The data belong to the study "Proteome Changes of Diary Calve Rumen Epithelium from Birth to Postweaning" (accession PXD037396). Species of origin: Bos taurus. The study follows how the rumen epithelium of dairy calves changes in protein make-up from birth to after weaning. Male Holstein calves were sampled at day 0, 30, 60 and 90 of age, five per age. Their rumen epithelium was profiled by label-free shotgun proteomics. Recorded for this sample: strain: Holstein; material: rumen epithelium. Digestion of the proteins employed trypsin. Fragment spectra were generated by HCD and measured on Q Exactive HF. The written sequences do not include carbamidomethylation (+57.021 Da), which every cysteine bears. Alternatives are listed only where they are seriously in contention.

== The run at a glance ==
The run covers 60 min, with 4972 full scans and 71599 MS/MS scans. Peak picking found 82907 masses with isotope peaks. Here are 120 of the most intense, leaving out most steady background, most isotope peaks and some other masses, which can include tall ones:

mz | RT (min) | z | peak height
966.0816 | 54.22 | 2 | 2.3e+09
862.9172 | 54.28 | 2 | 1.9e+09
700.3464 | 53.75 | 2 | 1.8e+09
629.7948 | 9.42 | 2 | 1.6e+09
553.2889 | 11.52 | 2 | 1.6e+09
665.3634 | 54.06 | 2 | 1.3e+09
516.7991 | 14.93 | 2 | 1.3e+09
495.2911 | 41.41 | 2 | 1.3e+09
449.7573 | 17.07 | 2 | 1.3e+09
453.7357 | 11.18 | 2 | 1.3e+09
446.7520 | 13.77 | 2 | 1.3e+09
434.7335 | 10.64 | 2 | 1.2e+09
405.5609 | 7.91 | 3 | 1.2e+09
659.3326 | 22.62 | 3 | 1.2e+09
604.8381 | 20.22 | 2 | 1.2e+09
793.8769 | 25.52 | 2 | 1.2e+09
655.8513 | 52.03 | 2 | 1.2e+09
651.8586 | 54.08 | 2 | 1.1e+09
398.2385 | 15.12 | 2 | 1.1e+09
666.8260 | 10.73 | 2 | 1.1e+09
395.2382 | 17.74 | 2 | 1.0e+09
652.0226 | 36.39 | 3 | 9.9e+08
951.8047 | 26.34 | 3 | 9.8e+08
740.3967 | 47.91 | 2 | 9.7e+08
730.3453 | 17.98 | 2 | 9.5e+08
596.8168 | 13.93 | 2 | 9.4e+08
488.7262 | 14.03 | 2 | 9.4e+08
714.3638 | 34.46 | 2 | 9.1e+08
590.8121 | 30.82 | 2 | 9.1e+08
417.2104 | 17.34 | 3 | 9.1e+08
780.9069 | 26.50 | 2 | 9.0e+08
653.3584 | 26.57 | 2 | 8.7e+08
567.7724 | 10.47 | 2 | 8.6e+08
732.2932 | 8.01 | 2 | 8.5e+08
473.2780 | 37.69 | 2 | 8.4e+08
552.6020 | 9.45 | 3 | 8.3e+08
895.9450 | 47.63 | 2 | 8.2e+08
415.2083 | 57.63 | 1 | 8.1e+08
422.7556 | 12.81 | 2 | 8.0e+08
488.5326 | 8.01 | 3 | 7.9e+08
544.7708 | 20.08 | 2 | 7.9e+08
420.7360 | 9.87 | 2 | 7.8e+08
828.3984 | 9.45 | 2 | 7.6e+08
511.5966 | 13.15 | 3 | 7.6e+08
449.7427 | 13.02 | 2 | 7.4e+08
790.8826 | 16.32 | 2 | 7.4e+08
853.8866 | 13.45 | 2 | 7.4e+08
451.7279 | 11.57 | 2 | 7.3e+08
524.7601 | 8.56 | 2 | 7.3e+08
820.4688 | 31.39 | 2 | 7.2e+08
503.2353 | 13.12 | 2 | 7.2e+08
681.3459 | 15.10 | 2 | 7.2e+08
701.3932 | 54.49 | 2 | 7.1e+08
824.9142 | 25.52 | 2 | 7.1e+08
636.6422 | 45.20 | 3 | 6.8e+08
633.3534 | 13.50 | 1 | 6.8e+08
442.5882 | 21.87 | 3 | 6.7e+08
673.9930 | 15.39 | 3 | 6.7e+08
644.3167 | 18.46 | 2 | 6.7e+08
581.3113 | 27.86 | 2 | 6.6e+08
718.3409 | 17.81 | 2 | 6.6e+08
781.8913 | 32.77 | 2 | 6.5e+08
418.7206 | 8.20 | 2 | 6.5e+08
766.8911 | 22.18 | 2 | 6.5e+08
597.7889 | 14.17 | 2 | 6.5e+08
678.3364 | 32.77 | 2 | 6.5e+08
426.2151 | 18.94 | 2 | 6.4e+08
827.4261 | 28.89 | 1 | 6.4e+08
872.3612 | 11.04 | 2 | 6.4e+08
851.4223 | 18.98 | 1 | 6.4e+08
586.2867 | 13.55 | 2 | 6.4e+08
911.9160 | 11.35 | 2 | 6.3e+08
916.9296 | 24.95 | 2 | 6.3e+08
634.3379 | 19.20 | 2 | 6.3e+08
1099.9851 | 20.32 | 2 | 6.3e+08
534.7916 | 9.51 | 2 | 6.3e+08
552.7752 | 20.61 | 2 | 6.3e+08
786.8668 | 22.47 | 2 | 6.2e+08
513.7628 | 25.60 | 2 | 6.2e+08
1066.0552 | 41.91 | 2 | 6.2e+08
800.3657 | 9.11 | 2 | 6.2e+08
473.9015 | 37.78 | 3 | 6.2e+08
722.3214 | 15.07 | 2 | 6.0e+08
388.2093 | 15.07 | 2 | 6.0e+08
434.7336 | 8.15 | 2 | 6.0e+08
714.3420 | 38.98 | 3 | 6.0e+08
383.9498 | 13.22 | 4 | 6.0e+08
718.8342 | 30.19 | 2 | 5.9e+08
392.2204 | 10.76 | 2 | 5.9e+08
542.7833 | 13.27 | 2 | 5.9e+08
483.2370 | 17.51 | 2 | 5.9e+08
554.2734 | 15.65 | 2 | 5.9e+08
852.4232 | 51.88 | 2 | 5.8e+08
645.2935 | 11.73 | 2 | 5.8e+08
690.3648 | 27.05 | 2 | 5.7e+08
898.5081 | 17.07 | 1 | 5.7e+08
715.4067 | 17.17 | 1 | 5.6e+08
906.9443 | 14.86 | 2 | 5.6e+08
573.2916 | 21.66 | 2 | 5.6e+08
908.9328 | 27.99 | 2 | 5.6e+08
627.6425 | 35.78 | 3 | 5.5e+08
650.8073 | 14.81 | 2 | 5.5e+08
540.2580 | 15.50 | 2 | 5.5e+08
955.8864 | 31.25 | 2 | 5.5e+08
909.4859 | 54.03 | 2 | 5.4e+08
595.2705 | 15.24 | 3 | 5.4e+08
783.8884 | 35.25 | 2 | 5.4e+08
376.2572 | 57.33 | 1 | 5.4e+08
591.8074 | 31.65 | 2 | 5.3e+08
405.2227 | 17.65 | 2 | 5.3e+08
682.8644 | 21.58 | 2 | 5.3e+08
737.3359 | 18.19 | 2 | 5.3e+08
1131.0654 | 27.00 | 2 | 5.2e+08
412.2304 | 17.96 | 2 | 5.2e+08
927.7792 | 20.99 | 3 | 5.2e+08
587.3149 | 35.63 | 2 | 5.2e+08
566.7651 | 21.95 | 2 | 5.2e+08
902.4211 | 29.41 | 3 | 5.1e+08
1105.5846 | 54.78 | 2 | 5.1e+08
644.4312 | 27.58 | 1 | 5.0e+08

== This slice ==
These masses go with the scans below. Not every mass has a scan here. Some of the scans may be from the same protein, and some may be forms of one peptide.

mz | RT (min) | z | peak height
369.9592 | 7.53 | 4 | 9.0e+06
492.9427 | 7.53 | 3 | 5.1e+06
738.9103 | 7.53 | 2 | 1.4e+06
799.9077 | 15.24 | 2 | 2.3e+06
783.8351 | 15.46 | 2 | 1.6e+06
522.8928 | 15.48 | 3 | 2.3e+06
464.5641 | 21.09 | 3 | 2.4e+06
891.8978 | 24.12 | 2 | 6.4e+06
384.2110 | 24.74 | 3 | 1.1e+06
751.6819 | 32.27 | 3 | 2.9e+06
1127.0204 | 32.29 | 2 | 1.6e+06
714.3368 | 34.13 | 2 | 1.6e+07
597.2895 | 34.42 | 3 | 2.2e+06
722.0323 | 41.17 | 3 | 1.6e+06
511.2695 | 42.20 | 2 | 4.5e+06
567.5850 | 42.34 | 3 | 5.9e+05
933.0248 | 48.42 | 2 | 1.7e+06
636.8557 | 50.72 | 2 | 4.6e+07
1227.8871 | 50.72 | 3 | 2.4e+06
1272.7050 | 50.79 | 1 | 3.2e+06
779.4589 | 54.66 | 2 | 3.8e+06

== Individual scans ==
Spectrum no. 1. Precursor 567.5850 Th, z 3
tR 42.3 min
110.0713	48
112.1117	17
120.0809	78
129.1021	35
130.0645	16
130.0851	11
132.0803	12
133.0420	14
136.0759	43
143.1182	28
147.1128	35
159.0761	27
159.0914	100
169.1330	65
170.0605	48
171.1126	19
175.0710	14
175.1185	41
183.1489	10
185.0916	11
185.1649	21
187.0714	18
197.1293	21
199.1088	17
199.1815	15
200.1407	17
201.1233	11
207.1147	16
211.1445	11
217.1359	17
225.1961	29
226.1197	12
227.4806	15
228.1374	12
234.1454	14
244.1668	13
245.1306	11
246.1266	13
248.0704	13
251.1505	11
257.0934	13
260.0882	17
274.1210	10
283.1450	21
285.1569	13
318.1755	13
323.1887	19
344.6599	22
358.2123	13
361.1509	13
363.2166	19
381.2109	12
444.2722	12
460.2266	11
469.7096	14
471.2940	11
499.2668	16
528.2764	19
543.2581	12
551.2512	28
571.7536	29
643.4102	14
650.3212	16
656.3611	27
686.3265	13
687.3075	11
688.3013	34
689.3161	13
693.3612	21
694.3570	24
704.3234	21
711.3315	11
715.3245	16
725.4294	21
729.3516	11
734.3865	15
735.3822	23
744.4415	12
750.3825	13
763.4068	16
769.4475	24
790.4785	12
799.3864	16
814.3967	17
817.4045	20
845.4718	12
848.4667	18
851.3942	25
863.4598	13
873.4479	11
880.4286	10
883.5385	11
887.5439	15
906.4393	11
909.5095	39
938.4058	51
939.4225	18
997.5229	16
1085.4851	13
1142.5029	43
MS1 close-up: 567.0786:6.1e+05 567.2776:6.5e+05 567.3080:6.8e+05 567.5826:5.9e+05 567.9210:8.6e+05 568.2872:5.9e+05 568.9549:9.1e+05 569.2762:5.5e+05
Best hit: WSDGLGFSYHNFDR 99%
Source protein: C-type mannose receptor 2 (MRC2, A0A3Q1M5H7)
Matched peaks:
* 175.1185 = y1
* 551.2512 = y4
* 344.6599 = y5 2+
* 851.3942 = y6
* 938.4058 = y7
* 469.7096 = y7 2+
* 1085.4851 = y8
* 1142.5029 = y9
* 571.7536 = y9 2+
* 274.1210 = b2
* 246.1266 = a2
* 361.1509 = a3
* 260.0882 = internal-SDG
* 110.0713 = immonium H
* 120.0809 = immonium F
* 136.0759 = immonium Y
* 159.0914 = immonium W
Another precursor seems to contribute: VKEDENVPFLLVGNK, charge 3, m/z 567.65; its peaks: y1 147.1128, y3 318.1755, y6 643.4102, b6 715.3245, y7 790.4785, b7 814.3967

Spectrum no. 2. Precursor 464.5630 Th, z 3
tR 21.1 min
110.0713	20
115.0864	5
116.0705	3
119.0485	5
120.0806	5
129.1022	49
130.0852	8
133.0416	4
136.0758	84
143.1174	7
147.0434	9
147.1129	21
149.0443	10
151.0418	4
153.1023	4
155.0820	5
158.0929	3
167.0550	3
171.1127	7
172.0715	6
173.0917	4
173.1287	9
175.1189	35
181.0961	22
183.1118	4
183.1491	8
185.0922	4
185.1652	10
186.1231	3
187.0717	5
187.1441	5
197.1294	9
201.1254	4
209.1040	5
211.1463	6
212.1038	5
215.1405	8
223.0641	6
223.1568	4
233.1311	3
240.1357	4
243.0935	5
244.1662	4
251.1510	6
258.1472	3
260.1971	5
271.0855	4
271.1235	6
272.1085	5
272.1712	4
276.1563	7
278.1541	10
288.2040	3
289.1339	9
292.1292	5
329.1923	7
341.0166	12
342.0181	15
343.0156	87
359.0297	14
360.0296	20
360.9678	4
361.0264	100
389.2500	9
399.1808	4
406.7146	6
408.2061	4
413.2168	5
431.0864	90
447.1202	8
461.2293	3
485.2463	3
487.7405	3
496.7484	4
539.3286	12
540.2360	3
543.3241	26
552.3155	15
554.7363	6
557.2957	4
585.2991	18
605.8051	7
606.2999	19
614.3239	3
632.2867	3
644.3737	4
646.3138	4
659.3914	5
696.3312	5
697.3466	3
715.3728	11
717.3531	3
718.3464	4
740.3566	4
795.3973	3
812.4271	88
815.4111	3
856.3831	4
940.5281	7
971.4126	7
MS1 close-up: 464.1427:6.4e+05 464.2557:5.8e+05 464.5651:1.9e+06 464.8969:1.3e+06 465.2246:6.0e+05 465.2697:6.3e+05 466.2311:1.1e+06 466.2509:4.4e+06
Best hit: YQCKPYYTLR 99%
Source protein: Haptoglobin (HP, Q2TBU0)
Matched peaks:
* 175.1189 = y1
* 288.2040 = y2
* 389.2500 = y3
* 552.3155 = y4
* 715.3728 = y5
* 812.4271 = y6
* 406.7146 = y6 2+
* 940.5281 = y7
* 292.1292 = b2
* 158.0929 = y1-NH3
* 186.1231 = y3-H2O 2+
* 795.3973 = y6-NH3
* 605.8051 = y9-H2O 2+
* 606.2999 = y9-NH3 2+
* 133.0416 = immonium C(cam)
* 136.0758 = immonium Y

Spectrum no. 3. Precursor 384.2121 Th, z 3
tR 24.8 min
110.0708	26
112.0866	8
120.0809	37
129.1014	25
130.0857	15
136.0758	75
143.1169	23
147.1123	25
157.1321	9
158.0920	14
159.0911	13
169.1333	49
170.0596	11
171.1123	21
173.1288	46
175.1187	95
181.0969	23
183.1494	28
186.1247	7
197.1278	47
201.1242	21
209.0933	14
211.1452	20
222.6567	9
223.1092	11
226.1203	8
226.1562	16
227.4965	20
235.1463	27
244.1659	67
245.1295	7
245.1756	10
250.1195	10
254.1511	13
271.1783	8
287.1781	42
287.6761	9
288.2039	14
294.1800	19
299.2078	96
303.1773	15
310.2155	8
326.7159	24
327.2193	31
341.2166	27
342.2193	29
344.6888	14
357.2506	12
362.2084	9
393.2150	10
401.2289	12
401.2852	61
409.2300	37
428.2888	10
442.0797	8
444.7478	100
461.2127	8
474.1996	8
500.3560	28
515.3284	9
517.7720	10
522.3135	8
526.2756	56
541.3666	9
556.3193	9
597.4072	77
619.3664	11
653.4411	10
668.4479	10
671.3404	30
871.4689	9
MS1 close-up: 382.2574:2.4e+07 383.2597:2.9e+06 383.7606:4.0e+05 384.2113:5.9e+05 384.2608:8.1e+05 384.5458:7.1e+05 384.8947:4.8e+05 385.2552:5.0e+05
Best hit: VYSLDEIRR 99%
Source protein: DNA replication licensing factor MCM6 (MCM6, Q2KIZ8)
Matched peaks:
* 175.1187 = y1
* 222.6567 = y3 2+
* 287.1781 = y4 2+
* 344.6888 = y5 2+
* 401.2289 = y6 2+
* 444.7478 = y7 2+
* 526.2756 = y8 2+
* 158.0920 = y1-NH3
* 556.3193 = y4-NH3
* 671.3404 = y5-NH3
* 871.4689 = y7-NH3
* 517.7720 = y8-NH3 2+
* 245.1295 = b2-H2O
* 235.1463 = a2
* 112.0866 = immonium R-NH3
* 136.0758 = immonium Y

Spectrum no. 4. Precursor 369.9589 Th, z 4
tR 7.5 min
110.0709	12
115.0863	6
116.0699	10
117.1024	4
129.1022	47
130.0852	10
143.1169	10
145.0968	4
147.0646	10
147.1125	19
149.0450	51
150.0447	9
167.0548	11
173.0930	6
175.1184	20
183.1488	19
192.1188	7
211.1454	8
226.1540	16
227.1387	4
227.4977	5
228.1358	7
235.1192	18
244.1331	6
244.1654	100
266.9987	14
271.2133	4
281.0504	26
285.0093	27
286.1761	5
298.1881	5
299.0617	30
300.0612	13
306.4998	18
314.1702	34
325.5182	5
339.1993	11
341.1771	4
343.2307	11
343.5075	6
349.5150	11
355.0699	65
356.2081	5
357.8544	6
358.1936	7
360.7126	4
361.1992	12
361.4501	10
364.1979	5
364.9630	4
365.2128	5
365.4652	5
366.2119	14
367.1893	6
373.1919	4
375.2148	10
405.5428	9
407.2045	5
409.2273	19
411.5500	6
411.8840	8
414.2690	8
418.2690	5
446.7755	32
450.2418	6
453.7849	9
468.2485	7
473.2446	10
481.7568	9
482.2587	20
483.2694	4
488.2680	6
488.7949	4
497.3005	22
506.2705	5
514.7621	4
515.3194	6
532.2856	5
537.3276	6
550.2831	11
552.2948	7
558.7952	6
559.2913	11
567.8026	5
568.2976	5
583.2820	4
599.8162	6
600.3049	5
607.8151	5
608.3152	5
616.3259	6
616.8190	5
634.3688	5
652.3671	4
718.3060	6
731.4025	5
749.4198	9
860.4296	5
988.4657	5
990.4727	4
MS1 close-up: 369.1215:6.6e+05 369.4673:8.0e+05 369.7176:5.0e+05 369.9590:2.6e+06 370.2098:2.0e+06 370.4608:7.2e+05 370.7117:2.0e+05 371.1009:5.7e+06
Best hit: KVQEDKPHTAVPK 99%
Source protein: Caldesmon 1 (CALD1, A0AAA9TRW0)
Matched peaks:
* 147.1125 = y1
* 244.1654 = y2
* 343.2307 = y3
* 414.2690 = y4
* 515.3194 = y5
* 652.3671 = y6
* 749.4198 = y7
* 375.2148 = y7 2+
* 450.2418 = y12 3+
* 600.3049 = b5
* 481.7568 = b8 2+
* 532.2856 = b9 2+
* 567.8026 = b10 2+
* 411.8840 = b11 3+
* 129.1022 = y1-H2O
* 130.0852 = y1-NH3
* 226.1540 = y2-H2O
* 227.1387 = y2-NH3
* 497.3005 = y5-H2O
* 634.3688 = y6-H2O
* 366.2119 = y7-H2O 2+
* 488.2680 = y9-NH3 2+
* 552.2948 = y10-H2O 2+
* 616.3259 = y11-H2O 2+
* 616.8190 = y11-NH3 2+
* 211.1454 = b2-NH3
* 339.1993 = b3-NH3
* 468.2485 = b4-NH3
* 583.2820 = b5-NH3
* 473.2446 = b8-NH3 2+
* 558.7952 = b10-H2O 2+
* 559.2913 = b10-NH3 2+
* 407.2045 = internal-PHTA
* 506.2705 = internal-PHTAV
* 110.0709 = immonium H

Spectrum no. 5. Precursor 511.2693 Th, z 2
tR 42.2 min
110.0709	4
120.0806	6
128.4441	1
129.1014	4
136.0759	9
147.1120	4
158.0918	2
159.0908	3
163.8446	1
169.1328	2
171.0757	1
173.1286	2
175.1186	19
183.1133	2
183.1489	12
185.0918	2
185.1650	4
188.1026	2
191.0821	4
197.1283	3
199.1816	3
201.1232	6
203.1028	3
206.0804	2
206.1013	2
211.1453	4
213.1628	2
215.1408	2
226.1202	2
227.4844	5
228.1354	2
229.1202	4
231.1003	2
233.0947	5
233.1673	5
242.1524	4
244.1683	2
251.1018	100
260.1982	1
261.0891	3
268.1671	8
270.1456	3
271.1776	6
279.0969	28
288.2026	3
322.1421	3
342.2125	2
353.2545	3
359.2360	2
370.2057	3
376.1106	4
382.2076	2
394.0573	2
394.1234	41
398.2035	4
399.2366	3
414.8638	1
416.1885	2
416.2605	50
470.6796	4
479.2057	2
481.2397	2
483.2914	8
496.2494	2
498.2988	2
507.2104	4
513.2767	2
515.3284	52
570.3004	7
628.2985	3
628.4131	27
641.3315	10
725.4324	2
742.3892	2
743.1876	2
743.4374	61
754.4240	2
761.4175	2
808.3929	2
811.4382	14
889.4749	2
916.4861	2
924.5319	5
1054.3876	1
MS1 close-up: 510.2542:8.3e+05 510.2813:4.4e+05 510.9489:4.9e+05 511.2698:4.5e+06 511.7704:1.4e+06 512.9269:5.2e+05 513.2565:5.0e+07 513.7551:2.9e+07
Best hit: DYDLVGALR 99%
Source protein: Serpin family D member 1 (SERPIND1, F6R4P6)
Matched peaks:
* 175.1186 = y1
* 288.2026 = y2
* 359.2360 = y3
* 416.2605 = y4
* 515.3284 = y5
* 628.4131 = y6
* 743.4374 = y7
* 279.0969 = b2
* 394.1234 = b3
* 507.2104 = b4
* 158.0918 = y1-NH3
* 271.1776 = y2-NH3
* 342.2125 = y3-NH3
* 399.2366 = y4-NH3
* 498.2988 = y5-NH3
* 725.4324 = y7-H2O
* 889.4749 = y8-NH3
* 261.0891 = b2-H2O
* 376.1106 = b3-H2O
* 251.1018 = a2
* 228.1354 = internal-VGA
* 136.0759 = immonium Y

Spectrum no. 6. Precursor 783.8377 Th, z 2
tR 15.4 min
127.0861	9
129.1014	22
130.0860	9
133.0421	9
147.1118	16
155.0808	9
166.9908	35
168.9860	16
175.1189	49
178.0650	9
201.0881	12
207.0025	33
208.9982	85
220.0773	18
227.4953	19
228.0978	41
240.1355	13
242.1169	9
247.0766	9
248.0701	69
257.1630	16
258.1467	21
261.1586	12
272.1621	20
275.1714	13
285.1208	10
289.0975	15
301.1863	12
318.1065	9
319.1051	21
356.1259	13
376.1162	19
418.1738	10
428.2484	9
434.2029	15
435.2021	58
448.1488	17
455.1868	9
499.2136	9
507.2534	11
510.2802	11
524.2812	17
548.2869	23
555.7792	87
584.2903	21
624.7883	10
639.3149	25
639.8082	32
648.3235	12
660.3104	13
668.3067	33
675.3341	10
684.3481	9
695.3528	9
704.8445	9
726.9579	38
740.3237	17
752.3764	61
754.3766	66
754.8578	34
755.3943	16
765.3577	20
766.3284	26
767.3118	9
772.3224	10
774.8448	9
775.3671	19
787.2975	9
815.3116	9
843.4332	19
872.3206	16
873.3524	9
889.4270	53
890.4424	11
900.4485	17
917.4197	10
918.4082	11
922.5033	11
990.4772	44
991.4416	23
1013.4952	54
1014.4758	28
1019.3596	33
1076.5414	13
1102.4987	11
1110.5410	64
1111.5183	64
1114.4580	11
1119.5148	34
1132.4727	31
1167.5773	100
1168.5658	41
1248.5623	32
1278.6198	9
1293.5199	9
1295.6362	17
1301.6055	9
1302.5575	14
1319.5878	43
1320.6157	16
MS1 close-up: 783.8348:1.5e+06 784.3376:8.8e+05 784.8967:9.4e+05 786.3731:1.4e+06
Best hit: SCAEETHGFICQK 99%
Source protein: C-type mannose receptor 2 (MRC2, A0A3Q1M5H7)
Matched peaks:
* 147.1118 = y1
* 275.1714 = y2
* 435.2021 = y3
* 548.2869 = y4
* 695.3528 = y5
* 752.3764 = y6
* 889.4270 = y7
* 990.4772 = y8
* 1119.5148 = y9
* 1248.5623 = y10
* 624.7883 = y10 2+
* 1319.5878 = y11
* 660.3104 = y11 2+
* 740.3237 = y12 2+
* 248.0701 = b2
* 319.1051 = b3
* 448.1488 = b4
* 815.3116 = b7
* 872.3206 = b8
* 1132.4727 = b10
* 129.1014 = y1-H2O
* 130.0860 = y1-NH3
* 257.1630 = y2-H2O
* 258.1467 = y2-NH3
* 418.1738 = y3-NH3
* 1102.4987 = y9-NH3
* 1301.6055 = y11-H2O
* 1302.5575 = y11-NH3
* 1114.4580 = b10-H2O
* 220.0773 = a2
* 774.8448 = parent-H2O 2+
* 133.0421 = immonium C(cam)

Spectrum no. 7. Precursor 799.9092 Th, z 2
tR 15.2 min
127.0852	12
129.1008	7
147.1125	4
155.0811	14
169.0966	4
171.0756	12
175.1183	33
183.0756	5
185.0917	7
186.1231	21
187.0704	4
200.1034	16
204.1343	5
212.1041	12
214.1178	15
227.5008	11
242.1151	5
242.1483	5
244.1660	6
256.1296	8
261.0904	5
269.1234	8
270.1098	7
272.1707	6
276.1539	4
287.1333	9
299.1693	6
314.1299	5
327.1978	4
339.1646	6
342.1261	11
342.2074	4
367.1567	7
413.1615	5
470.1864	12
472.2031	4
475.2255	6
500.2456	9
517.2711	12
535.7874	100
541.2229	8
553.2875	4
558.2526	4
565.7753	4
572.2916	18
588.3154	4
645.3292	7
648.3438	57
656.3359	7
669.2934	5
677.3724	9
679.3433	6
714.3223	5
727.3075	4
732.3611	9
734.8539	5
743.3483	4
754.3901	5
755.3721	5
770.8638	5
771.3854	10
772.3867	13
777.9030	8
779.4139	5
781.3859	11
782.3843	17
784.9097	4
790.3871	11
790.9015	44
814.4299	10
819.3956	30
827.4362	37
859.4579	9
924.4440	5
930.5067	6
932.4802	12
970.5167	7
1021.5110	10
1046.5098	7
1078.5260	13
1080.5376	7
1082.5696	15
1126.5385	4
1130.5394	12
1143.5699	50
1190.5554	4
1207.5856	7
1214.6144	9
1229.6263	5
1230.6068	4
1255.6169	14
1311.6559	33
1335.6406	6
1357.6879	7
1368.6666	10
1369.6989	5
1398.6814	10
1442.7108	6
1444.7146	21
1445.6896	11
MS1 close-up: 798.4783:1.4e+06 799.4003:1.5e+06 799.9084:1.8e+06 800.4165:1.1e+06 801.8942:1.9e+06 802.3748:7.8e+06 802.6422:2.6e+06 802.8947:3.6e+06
Best hit: LQGAVCGVHGGPPPPR 99%
Source protein: C-type mannose receptor 2 (MRC2, A0A3Q1M5H7)
Matched peaks:
* 175.1183 = y1
* 272.1707 = y2
* 677.3724 = y7
* 814.4299 = y8
* 970.5167 = y10
* 1130.5394 = y11
* 565.7753 = y11 2+
* 1229.6263 = y12
* 1357.6879 = y14
* 679.3433 = y14 2+
* 242.1483 = b2
* 299.1693 = b3
* 1230.6068 = b13
* 734.8539 = y15-NH3 2+
* 669.2934 = b7-NH3
* 790.9015 = parent-H2O 2+

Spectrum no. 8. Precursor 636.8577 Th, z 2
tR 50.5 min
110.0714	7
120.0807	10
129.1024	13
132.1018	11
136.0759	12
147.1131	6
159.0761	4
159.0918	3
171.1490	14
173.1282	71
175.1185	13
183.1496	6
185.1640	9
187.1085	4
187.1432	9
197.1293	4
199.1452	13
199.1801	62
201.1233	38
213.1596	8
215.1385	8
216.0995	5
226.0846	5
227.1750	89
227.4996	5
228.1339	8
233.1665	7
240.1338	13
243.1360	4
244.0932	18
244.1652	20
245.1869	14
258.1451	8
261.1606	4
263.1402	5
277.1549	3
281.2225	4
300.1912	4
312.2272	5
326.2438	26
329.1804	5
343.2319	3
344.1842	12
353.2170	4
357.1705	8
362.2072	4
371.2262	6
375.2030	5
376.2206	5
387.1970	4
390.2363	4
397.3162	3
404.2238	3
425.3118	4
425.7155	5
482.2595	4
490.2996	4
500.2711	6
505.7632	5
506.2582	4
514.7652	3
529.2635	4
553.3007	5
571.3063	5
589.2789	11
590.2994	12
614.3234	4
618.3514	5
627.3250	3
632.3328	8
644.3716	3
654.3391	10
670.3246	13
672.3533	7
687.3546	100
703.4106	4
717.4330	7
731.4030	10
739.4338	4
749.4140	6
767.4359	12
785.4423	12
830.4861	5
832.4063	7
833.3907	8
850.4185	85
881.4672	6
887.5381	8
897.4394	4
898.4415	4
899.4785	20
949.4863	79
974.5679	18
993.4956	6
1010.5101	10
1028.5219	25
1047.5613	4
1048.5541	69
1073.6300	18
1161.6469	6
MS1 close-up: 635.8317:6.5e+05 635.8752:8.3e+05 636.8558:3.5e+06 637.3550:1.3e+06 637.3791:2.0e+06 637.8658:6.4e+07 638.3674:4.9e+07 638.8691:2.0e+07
Best hit: EKLEATINELI 90%
Source protein: Thioredoxin (TXN, O97680)
Matched peaks:
* 132.1018 = y1
* 245.1869 = y2
* 258.1451 = b2
* 371.2262 = b3
* 500.2711 = b4
* 571.3063 = b5
* 672.3533 = b6
* 785.4423 = b7
* 899.4785 = b8
* 1028.5219 = b9
* 514.7652 = b9 2+
* 227.1750 = y2-H2O
* 240.1338 = b2-H2O
* 353.2170 = b3-H2O
* 482.2595 = b4-H2O
* 553.3007 = b5-H2O
* 277.1549 = b5-H2O 2+
* 654.3391 = b6-H2O
* 767.4359 = b7-H2O
* 881.4672 = b8-H2O
* 1010.5101 = b9-H2O
* 505.7632 = b9-H2O 2+
* 506.2582 = b9-NH3 2+
* 343.2319 = a3

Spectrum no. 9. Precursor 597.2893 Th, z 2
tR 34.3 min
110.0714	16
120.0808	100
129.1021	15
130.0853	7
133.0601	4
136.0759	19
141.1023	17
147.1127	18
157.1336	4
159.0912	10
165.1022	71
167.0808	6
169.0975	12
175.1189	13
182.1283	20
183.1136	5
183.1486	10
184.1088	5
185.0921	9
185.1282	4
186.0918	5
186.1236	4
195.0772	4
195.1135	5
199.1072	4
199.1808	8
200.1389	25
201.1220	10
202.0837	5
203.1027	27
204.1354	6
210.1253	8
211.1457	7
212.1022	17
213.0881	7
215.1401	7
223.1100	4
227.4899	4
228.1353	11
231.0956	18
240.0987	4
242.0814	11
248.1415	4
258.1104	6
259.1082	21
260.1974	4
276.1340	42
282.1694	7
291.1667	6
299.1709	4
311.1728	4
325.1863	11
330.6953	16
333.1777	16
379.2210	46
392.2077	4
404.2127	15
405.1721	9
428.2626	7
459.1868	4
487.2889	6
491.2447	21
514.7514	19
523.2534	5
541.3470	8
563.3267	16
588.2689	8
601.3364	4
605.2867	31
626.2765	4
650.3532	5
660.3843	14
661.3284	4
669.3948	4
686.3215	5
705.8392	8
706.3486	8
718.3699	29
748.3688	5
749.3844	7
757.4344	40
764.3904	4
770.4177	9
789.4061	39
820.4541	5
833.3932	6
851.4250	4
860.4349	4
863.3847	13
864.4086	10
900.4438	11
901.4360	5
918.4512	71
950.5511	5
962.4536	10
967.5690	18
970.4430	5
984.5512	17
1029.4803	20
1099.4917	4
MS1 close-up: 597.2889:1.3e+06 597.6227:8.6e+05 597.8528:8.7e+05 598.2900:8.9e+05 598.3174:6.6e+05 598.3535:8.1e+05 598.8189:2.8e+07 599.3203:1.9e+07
Best hit: FQEALNSAGEK 99%
Source protein: Thioredoxin (TXN, O97680)
Matched peaks:
* 147.1127 = y1
* 333.1777 = y3
* 404.2127 = y4
* 491.2447 = y5
* 605.2867 = y6
* 718.3699 = y7
* 789.4061 = y8
* 918.4512 = y9
* 276.1340 = b2
* 405.1721 = b3
* 129.1021 = y1-H2O
* 130.0853 = y1-NH3
* 900.4438 = y9-H2O
* 514.7514 = y10-H2O 2+
* 259.1082 = b2-NH3
* 459.1868 = b4-NH3
* 248.1415 = a2
* 299.1709 = internal-ALN
* 120.0808 = immonium F

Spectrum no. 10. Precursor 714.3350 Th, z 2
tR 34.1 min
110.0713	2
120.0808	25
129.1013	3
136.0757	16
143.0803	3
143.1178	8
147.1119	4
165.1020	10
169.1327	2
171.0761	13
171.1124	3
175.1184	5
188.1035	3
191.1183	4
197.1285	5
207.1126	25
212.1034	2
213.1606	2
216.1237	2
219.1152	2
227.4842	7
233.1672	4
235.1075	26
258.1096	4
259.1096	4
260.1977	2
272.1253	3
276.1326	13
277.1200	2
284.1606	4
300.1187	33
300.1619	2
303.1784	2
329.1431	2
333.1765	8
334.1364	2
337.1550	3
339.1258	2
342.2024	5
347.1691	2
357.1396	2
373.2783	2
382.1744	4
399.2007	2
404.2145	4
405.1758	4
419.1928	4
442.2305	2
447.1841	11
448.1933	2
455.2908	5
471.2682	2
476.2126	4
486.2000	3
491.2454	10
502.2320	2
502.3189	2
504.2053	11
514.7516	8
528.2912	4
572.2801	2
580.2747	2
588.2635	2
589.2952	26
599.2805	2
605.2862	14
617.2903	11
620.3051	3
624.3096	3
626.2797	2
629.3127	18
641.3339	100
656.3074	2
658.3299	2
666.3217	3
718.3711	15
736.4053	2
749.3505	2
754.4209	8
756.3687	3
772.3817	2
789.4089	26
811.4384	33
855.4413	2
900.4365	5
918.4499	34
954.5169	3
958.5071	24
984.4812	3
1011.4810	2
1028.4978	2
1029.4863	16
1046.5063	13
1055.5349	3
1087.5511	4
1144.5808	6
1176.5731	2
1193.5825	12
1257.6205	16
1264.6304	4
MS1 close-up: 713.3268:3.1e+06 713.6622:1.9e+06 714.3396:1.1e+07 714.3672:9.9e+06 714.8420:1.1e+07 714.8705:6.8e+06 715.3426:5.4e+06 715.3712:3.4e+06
Compared with scan 9, the neutral mass is about 234.09 Da heavier. Recurring here: that scan's y1, y3, y4, y5, y6, y7, y8 and y9.
Best hit: YAFQEALNSAGEK 90%
Source protein: Thioredoxin (TXN, O97680)
Matched peaks:
* 147.1119 = y1
* 333.1765 = y3
* 404.2145 = y4
* 491.2454 = y5
* 605.2862 = y6
* 718.3711 = y7
* 789.4089 = y8
* 918.4499 = y9
* 1046.5063 = y10
* 1193.5825 = y11
* 1264.6304 = y12
* 235.1075 = b2
* 382.1744 = b3
* 129.1013 = y1-H2O
* 588.2635 = y6-NH3
* 772.3817 = y8-NH3
* 900.4365 = y9-H2O
* 1028.4978 = y10-H2O
* 1029.4863 = y10-NH3
* 514.7516 = y10-H2O 2+
* 624.3096 = y12-NH3 2+
* 207.1126 = a2
* 258.1096 = internal-AGE
* 329.1431 = internal-QEA
* 347.1691 = internal-AFQ
* 405.1758 = internal-FQE
* 442.2305 = internal-QEAL
* 476.2126 = internal-AFQE
* 120.0808 = immonium F
* 136.0757 = immonium Y

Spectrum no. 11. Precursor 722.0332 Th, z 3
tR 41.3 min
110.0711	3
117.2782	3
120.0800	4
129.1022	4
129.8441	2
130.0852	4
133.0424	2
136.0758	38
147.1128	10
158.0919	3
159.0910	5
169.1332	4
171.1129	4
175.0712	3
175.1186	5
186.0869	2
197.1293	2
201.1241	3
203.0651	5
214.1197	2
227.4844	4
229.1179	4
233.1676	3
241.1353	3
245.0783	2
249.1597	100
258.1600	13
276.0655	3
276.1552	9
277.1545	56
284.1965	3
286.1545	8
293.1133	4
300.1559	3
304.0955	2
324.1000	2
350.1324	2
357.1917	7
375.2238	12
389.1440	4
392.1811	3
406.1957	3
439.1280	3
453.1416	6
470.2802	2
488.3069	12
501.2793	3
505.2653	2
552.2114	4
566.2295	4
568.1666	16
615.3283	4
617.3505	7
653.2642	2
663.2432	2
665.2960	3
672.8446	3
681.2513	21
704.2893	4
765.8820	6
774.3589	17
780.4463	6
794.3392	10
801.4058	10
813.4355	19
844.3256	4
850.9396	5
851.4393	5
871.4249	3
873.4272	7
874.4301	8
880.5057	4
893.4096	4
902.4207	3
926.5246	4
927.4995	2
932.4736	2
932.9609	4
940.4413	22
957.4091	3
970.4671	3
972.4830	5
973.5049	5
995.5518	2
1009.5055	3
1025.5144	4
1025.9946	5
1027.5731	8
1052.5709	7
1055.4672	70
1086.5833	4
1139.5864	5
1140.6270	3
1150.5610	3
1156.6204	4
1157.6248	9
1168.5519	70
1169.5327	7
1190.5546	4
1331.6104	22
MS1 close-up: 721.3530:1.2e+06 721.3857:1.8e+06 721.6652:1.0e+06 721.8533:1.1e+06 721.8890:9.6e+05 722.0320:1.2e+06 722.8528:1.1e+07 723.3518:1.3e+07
Best hit: IGEYVAWDLDANRPSTTVR at M+1 90%
Source protein: Desmoglein-1 (DSG1, Q03763)
Matched peaks:
* 175.1186 = y1
* 501.2793 = y9 2+
* 615.3283 = y11 2+
* 672.8446 = y12 2+
* 765.8820 = y13 2+
* 801.4058 = y14 2+
* 850.9396 = y15 2+
* 932.4736 = y16 2+
* 1025.5144 = y18 2+
* 171.1129 = b2
* 300.1559 = b3
* 158.0919 = y1-NH3
* 136.0758 = immonium Y
* 159.0910 = immonium W
* 851.4393 = y15 2+ M+1

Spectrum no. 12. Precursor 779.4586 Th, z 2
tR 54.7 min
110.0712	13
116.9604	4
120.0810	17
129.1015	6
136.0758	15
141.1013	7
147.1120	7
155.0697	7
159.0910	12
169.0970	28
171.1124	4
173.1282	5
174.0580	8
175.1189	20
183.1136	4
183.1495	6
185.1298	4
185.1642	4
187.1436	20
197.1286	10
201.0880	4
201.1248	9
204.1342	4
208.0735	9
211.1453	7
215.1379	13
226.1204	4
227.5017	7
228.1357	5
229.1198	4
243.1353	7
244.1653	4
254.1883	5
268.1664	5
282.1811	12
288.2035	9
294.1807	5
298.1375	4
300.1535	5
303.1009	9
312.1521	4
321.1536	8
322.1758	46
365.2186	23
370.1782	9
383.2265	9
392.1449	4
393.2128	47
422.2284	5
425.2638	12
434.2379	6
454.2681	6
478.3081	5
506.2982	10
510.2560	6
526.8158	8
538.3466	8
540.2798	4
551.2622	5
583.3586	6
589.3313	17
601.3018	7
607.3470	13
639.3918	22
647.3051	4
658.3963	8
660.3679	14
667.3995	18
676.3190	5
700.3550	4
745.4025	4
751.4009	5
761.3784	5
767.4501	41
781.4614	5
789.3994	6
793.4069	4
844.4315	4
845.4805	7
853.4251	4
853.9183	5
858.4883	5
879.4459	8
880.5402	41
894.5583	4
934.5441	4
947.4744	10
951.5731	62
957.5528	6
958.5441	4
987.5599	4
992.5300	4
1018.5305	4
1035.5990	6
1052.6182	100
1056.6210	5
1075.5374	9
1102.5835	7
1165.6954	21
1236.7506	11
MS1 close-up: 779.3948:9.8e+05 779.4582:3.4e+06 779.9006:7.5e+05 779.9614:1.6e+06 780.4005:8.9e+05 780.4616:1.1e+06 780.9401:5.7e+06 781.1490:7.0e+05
Best hit: [-17.0265]-QLPALTALQTLHLR 99%
Source protein: FLII actin remodeling protein (FLII, A0AAA9TV36)
Matched peaks:
* 175.1189 = y1
* 288.2035 = y2
* 425.2638 = y3
* 538.3466 = y4
* 639.3918 = y5
* 767.4501 = y6
* 880.5402 = y7
* 951.5731 = y8
* 1052.6182 = y9
* 526.8158 = y9 2+
* 1165.6954 = y10
* 583.3586 = y10 2+
* 1236.7506 = y11
* 667.3995 = y12 2+
* 322.1758 = b3
* 393.2128 = b4
* 506.2982 = b5
* 607.3470 = b6
* 934.5441 = y8-NH3
* 1035.5990 = y9-NH3
* 658.3963 = y12-H2O 2+
* 589.3313 = b6-H2O
* 660.3679 = b7-H2O
* 197.1286 = a2
* 294.1807 = a3
* 365.2186 = a4
* 141.1013 = internal-PA-CO
* 169.0970 = internal-PA
* 183.1495 = internal-LP-CO
* 185.1298 = internal-AL
* 187.1436 = internal-LT-CO
* 211.1453 = internal-LP
* 215.1379 = internal-LT
* 282.1811 = internal-LPA
* 383.2265 = internal-PALT
* 454.2681 = internal-PALTA
* 110.0712 = immonium H
Another precursor seems to contribute: EVAAFAQFGSDLDAATQQLLSR, charge 3, m/z 780.06; its peaks: b2 229.1198, b3 300.1535, y7 845.4805, y9 987.5599, y10 1102.5835

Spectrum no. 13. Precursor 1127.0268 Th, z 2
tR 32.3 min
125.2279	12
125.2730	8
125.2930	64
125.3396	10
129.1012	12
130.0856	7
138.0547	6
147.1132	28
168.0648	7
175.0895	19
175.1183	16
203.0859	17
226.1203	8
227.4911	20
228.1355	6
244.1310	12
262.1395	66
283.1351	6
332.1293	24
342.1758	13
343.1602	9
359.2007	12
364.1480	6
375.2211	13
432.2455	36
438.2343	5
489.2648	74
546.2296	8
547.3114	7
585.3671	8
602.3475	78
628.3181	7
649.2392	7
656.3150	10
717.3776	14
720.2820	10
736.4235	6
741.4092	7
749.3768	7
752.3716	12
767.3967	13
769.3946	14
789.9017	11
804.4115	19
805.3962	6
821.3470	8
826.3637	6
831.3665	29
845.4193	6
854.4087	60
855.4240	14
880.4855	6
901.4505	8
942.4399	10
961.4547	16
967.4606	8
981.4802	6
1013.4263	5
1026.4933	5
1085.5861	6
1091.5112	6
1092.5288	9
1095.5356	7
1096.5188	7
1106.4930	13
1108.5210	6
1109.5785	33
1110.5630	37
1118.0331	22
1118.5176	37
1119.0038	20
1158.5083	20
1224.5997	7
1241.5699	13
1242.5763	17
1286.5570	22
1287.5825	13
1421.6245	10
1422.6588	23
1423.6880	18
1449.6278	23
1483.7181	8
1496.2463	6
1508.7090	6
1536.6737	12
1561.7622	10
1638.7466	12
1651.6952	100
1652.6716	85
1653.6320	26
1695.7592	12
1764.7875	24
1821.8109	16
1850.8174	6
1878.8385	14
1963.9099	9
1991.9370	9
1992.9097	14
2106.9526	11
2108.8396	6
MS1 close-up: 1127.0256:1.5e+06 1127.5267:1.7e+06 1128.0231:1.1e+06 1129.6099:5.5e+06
Best hit: AMEVDERPTEQYSDIGGLDK 99%
Source protein: 26S proteasome regulatory subunit 6A (PSMC3, A0AAA9S9R4)
Matched peaks:
* 147.1132 = y1
* 262.1395 = y2
* 375.2211 = y3
* 432.2455 = y4
* 489.2648 = y5
* 602.3475 = y6
* 717.3776 = y7
* 804.4115 = y8
* 967.4606 = y9
* 1095.5356 = y10
* 1422.6588 = y13
* 789.9017 = y14 2+
* 854.4087 = y15 2+
* 961.4547 = y17 2+
* 1091.5112 = y19 2+
* 203.0859 = b2
* 332.1293 = b3
* 546.2296 = b5
* 831.3665 = b7
* 1158.5083 = b10
* 1286.5570 = b11
* 1449.6278 = b12
* 1536.6737 = b13
* 1651.6952 = b14
* 826.3637 = b14 2+
* 1764.7875 = b15
* 1821.8109 = b16
* 1878.8385 = b17
* 1991.9370 = b18
* 2106.9526 = b19
* 129.1012 = y1-H2O
* 130.0856 = y1-NH3
* 244.1310 = y2-H2O
* 1561.7622 = y14-NH3
* 845.4193 = y15-H2O 2+
* 175.0895 = a2
* 1850.8174 = a17
* 1963.9099 = a18
* 1118.0331 = parent-H2O 2+
* 1118.5176 = parent-NH3 2+
* 228.1355 = internal-IGG
* 343.1602 = internal-DIGG

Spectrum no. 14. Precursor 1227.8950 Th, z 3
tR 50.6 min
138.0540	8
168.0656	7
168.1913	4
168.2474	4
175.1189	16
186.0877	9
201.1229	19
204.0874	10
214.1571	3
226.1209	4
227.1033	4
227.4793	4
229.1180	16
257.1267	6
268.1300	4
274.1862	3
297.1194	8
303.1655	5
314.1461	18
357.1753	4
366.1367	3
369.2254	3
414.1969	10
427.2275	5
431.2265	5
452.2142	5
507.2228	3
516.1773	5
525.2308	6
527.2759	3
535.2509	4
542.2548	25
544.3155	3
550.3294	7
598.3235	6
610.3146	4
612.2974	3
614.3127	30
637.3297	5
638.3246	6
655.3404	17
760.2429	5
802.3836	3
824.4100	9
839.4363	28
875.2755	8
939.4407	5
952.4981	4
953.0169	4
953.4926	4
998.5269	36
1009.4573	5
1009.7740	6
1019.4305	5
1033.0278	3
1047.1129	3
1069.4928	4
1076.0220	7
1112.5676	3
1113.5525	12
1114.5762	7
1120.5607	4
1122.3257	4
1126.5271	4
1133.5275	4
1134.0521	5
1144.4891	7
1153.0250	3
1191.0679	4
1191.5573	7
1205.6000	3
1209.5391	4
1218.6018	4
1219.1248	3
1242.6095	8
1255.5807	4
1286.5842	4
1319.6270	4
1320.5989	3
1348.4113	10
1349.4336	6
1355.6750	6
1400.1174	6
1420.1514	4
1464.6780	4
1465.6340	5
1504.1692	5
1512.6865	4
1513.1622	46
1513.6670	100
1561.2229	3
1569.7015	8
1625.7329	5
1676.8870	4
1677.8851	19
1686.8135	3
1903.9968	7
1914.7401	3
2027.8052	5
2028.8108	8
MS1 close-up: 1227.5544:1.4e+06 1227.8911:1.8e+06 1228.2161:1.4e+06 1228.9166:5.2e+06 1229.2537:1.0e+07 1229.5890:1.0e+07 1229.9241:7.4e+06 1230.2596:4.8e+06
Best hit: DIGQQLPECEEDDSCPEPPKIEN[+0.9840]GYVEYLVR at M+2 90%
Source protein: Haptoglobin (HP, Q2TBU0)
Matched peaks:
* 175.1189 = y1
* 274.1862 = y2
* 550.3294 = y4
* 998.5269 = y8
* 1113.5525 = y9
* 1242.6095 = y10
* 1355.6750 = y11
* 1677.8851 = y14
* 839.4363 = y14 2+
* 1903.9968 = y16
* 952.4981 = y16 2+
* 1076.0220 = y18 2+
* 1133.5275 = y19 2+
* 1191.0679 = y20 2+
* 1255.5807 = y21 2+
* 1400.1174 = y23 2+
* 1513.1622 = y25 2+
* 1569.7015 = y26 2+
* 229.1180 = b2
* 414.1969 = b4
* 542.2548 = b5
* 655.3404 = b6
* 1504.1692 = y25-H2O 2+
* 268.1300 = b3-H2O
* 525.2308 = b5-NH3
* 637.3297 = b6-H2O
* 638.3246 = b6-NH3
* 201.1229 = a2
* 186.0877 = internal-GQ
* 227.1033 = internal-PE
* 257.1267 = internal-QQ
* 314.1461 = internal-GQQ
* 427.2275 = internal-IGQQ
* 516.1773 = internal-PECE
* 760.2429 = internal-PECEED
* 1513.6670 = y25 2+ M+1

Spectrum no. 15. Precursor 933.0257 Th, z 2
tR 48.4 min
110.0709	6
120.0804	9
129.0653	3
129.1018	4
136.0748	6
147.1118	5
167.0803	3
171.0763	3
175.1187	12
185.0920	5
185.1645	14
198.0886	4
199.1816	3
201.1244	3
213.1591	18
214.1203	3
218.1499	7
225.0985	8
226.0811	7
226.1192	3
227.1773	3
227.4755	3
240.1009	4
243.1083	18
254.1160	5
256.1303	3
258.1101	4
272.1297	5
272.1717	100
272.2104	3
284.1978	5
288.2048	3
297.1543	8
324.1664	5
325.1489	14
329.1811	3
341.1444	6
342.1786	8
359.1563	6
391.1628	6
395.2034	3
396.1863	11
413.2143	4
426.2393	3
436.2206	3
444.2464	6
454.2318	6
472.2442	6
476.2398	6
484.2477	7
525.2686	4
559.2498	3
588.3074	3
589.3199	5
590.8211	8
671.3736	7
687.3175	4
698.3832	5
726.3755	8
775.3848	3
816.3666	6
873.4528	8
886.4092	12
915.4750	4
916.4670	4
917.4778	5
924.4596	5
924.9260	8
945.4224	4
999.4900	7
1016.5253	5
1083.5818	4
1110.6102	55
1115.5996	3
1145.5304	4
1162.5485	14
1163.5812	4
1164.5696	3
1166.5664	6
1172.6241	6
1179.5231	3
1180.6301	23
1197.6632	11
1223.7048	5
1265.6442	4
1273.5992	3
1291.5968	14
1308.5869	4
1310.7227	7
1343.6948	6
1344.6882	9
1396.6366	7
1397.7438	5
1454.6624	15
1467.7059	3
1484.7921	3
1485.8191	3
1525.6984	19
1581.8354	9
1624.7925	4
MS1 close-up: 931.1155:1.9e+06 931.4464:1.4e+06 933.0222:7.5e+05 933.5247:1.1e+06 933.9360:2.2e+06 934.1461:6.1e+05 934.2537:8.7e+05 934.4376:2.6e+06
Best hit: VIAPSSSLPTTLTIPDPR 99%
Source protein: Desmoglein-1 (DSG1, Q03763)
Matched peaks:
* 175.1187 = y1
* 272.1717 = y2
* 484.2477 = y4
* 698.3832 = y6
* 1110.6102 = y10
* 1223.7048 = y11
* 1310.7227 = y12
* 1397.7438 = y13
* 1484.7921 = y14
* 1581.8354 = y15
* 213.1591 = b2
* 284.1978 = b3
* 185.1645 = a2
* 256.1303 = internal-APS
* 359.1563 = internal-PSSS

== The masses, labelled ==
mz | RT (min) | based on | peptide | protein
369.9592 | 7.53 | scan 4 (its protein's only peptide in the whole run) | KVQEDKPHTAVPK | CALD1 (rests on one peptide)
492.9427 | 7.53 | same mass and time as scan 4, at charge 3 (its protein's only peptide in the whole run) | KVQEDKPHTAVPK | CALD1 (rests on one peptide)
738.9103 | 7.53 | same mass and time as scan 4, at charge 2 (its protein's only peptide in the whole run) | KVQEDKPHTAVPK | CALD1 (rests on one peptide)
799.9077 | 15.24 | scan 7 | LQGAVCGVHGGPPPPR | MRC2
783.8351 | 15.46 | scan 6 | SCAEETHGFICQK | MRC2
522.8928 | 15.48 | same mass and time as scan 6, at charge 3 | SCAEETHGFICQK | MRC2
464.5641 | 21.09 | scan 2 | YQCKPYYTLR | HP
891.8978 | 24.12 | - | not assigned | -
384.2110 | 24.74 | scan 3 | VYSLDEIRR | MCM6
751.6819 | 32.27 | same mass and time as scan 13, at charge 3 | AMEVDERPTEQYSDIGGLDK | PSMC3
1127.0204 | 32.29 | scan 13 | AMEVDERPTEQYSDIGGLDK | PSMC3
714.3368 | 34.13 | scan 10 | YAFQEALNSAGEK | TXN
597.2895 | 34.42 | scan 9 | FQEALNSAGEK | TXN
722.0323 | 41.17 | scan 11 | IGEYVAWDLDANRPSTTVR at M+1 | DSG1
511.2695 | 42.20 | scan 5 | DYDLVGALR | SERPIND1
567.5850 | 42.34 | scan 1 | WSDGLGFSYHNFDR | MRC2
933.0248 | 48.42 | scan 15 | VIAPSSSLPTTLTIPDPR | DSG1
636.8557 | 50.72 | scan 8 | EKLEATINELI | TXN
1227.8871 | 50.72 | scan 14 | DIGQQLPECEEDDSCPEPPKIEN[+0.9840]GYVEYLVR at M+2 | HP
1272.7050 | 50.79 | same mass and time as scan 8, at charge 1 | EKLEATINELI | TXN
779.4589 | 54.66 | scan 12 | [-17.0265]-QLPALTALQTLHLR | FLII

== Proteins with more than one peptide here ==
- Scans 1, 6 and 7: 3 peptides of C-type mannose receptor 2 (MRC2, A0A3Q1M5H7). These scans cover residues 762-775, 1096-1108 and 1237-1252 of its 1479 residues.
- Scans 2 and 14: 2 peptides of Haptoglobin (HP, Q2TBU0). These scans cover residues 73-113 of its 401 residues.
- Scans 8, 9 and 10: 3 peptides of Thioredoxin (TXN, O97680). These scans cover residues 9-21 and 95-105 of its 105 residues.
- Scans 11 and 15: 2 peptides of Desmoglein-1 (DSG1, Q03763). These scans cover residues 404-422 and 904-921 of its 1043 residues.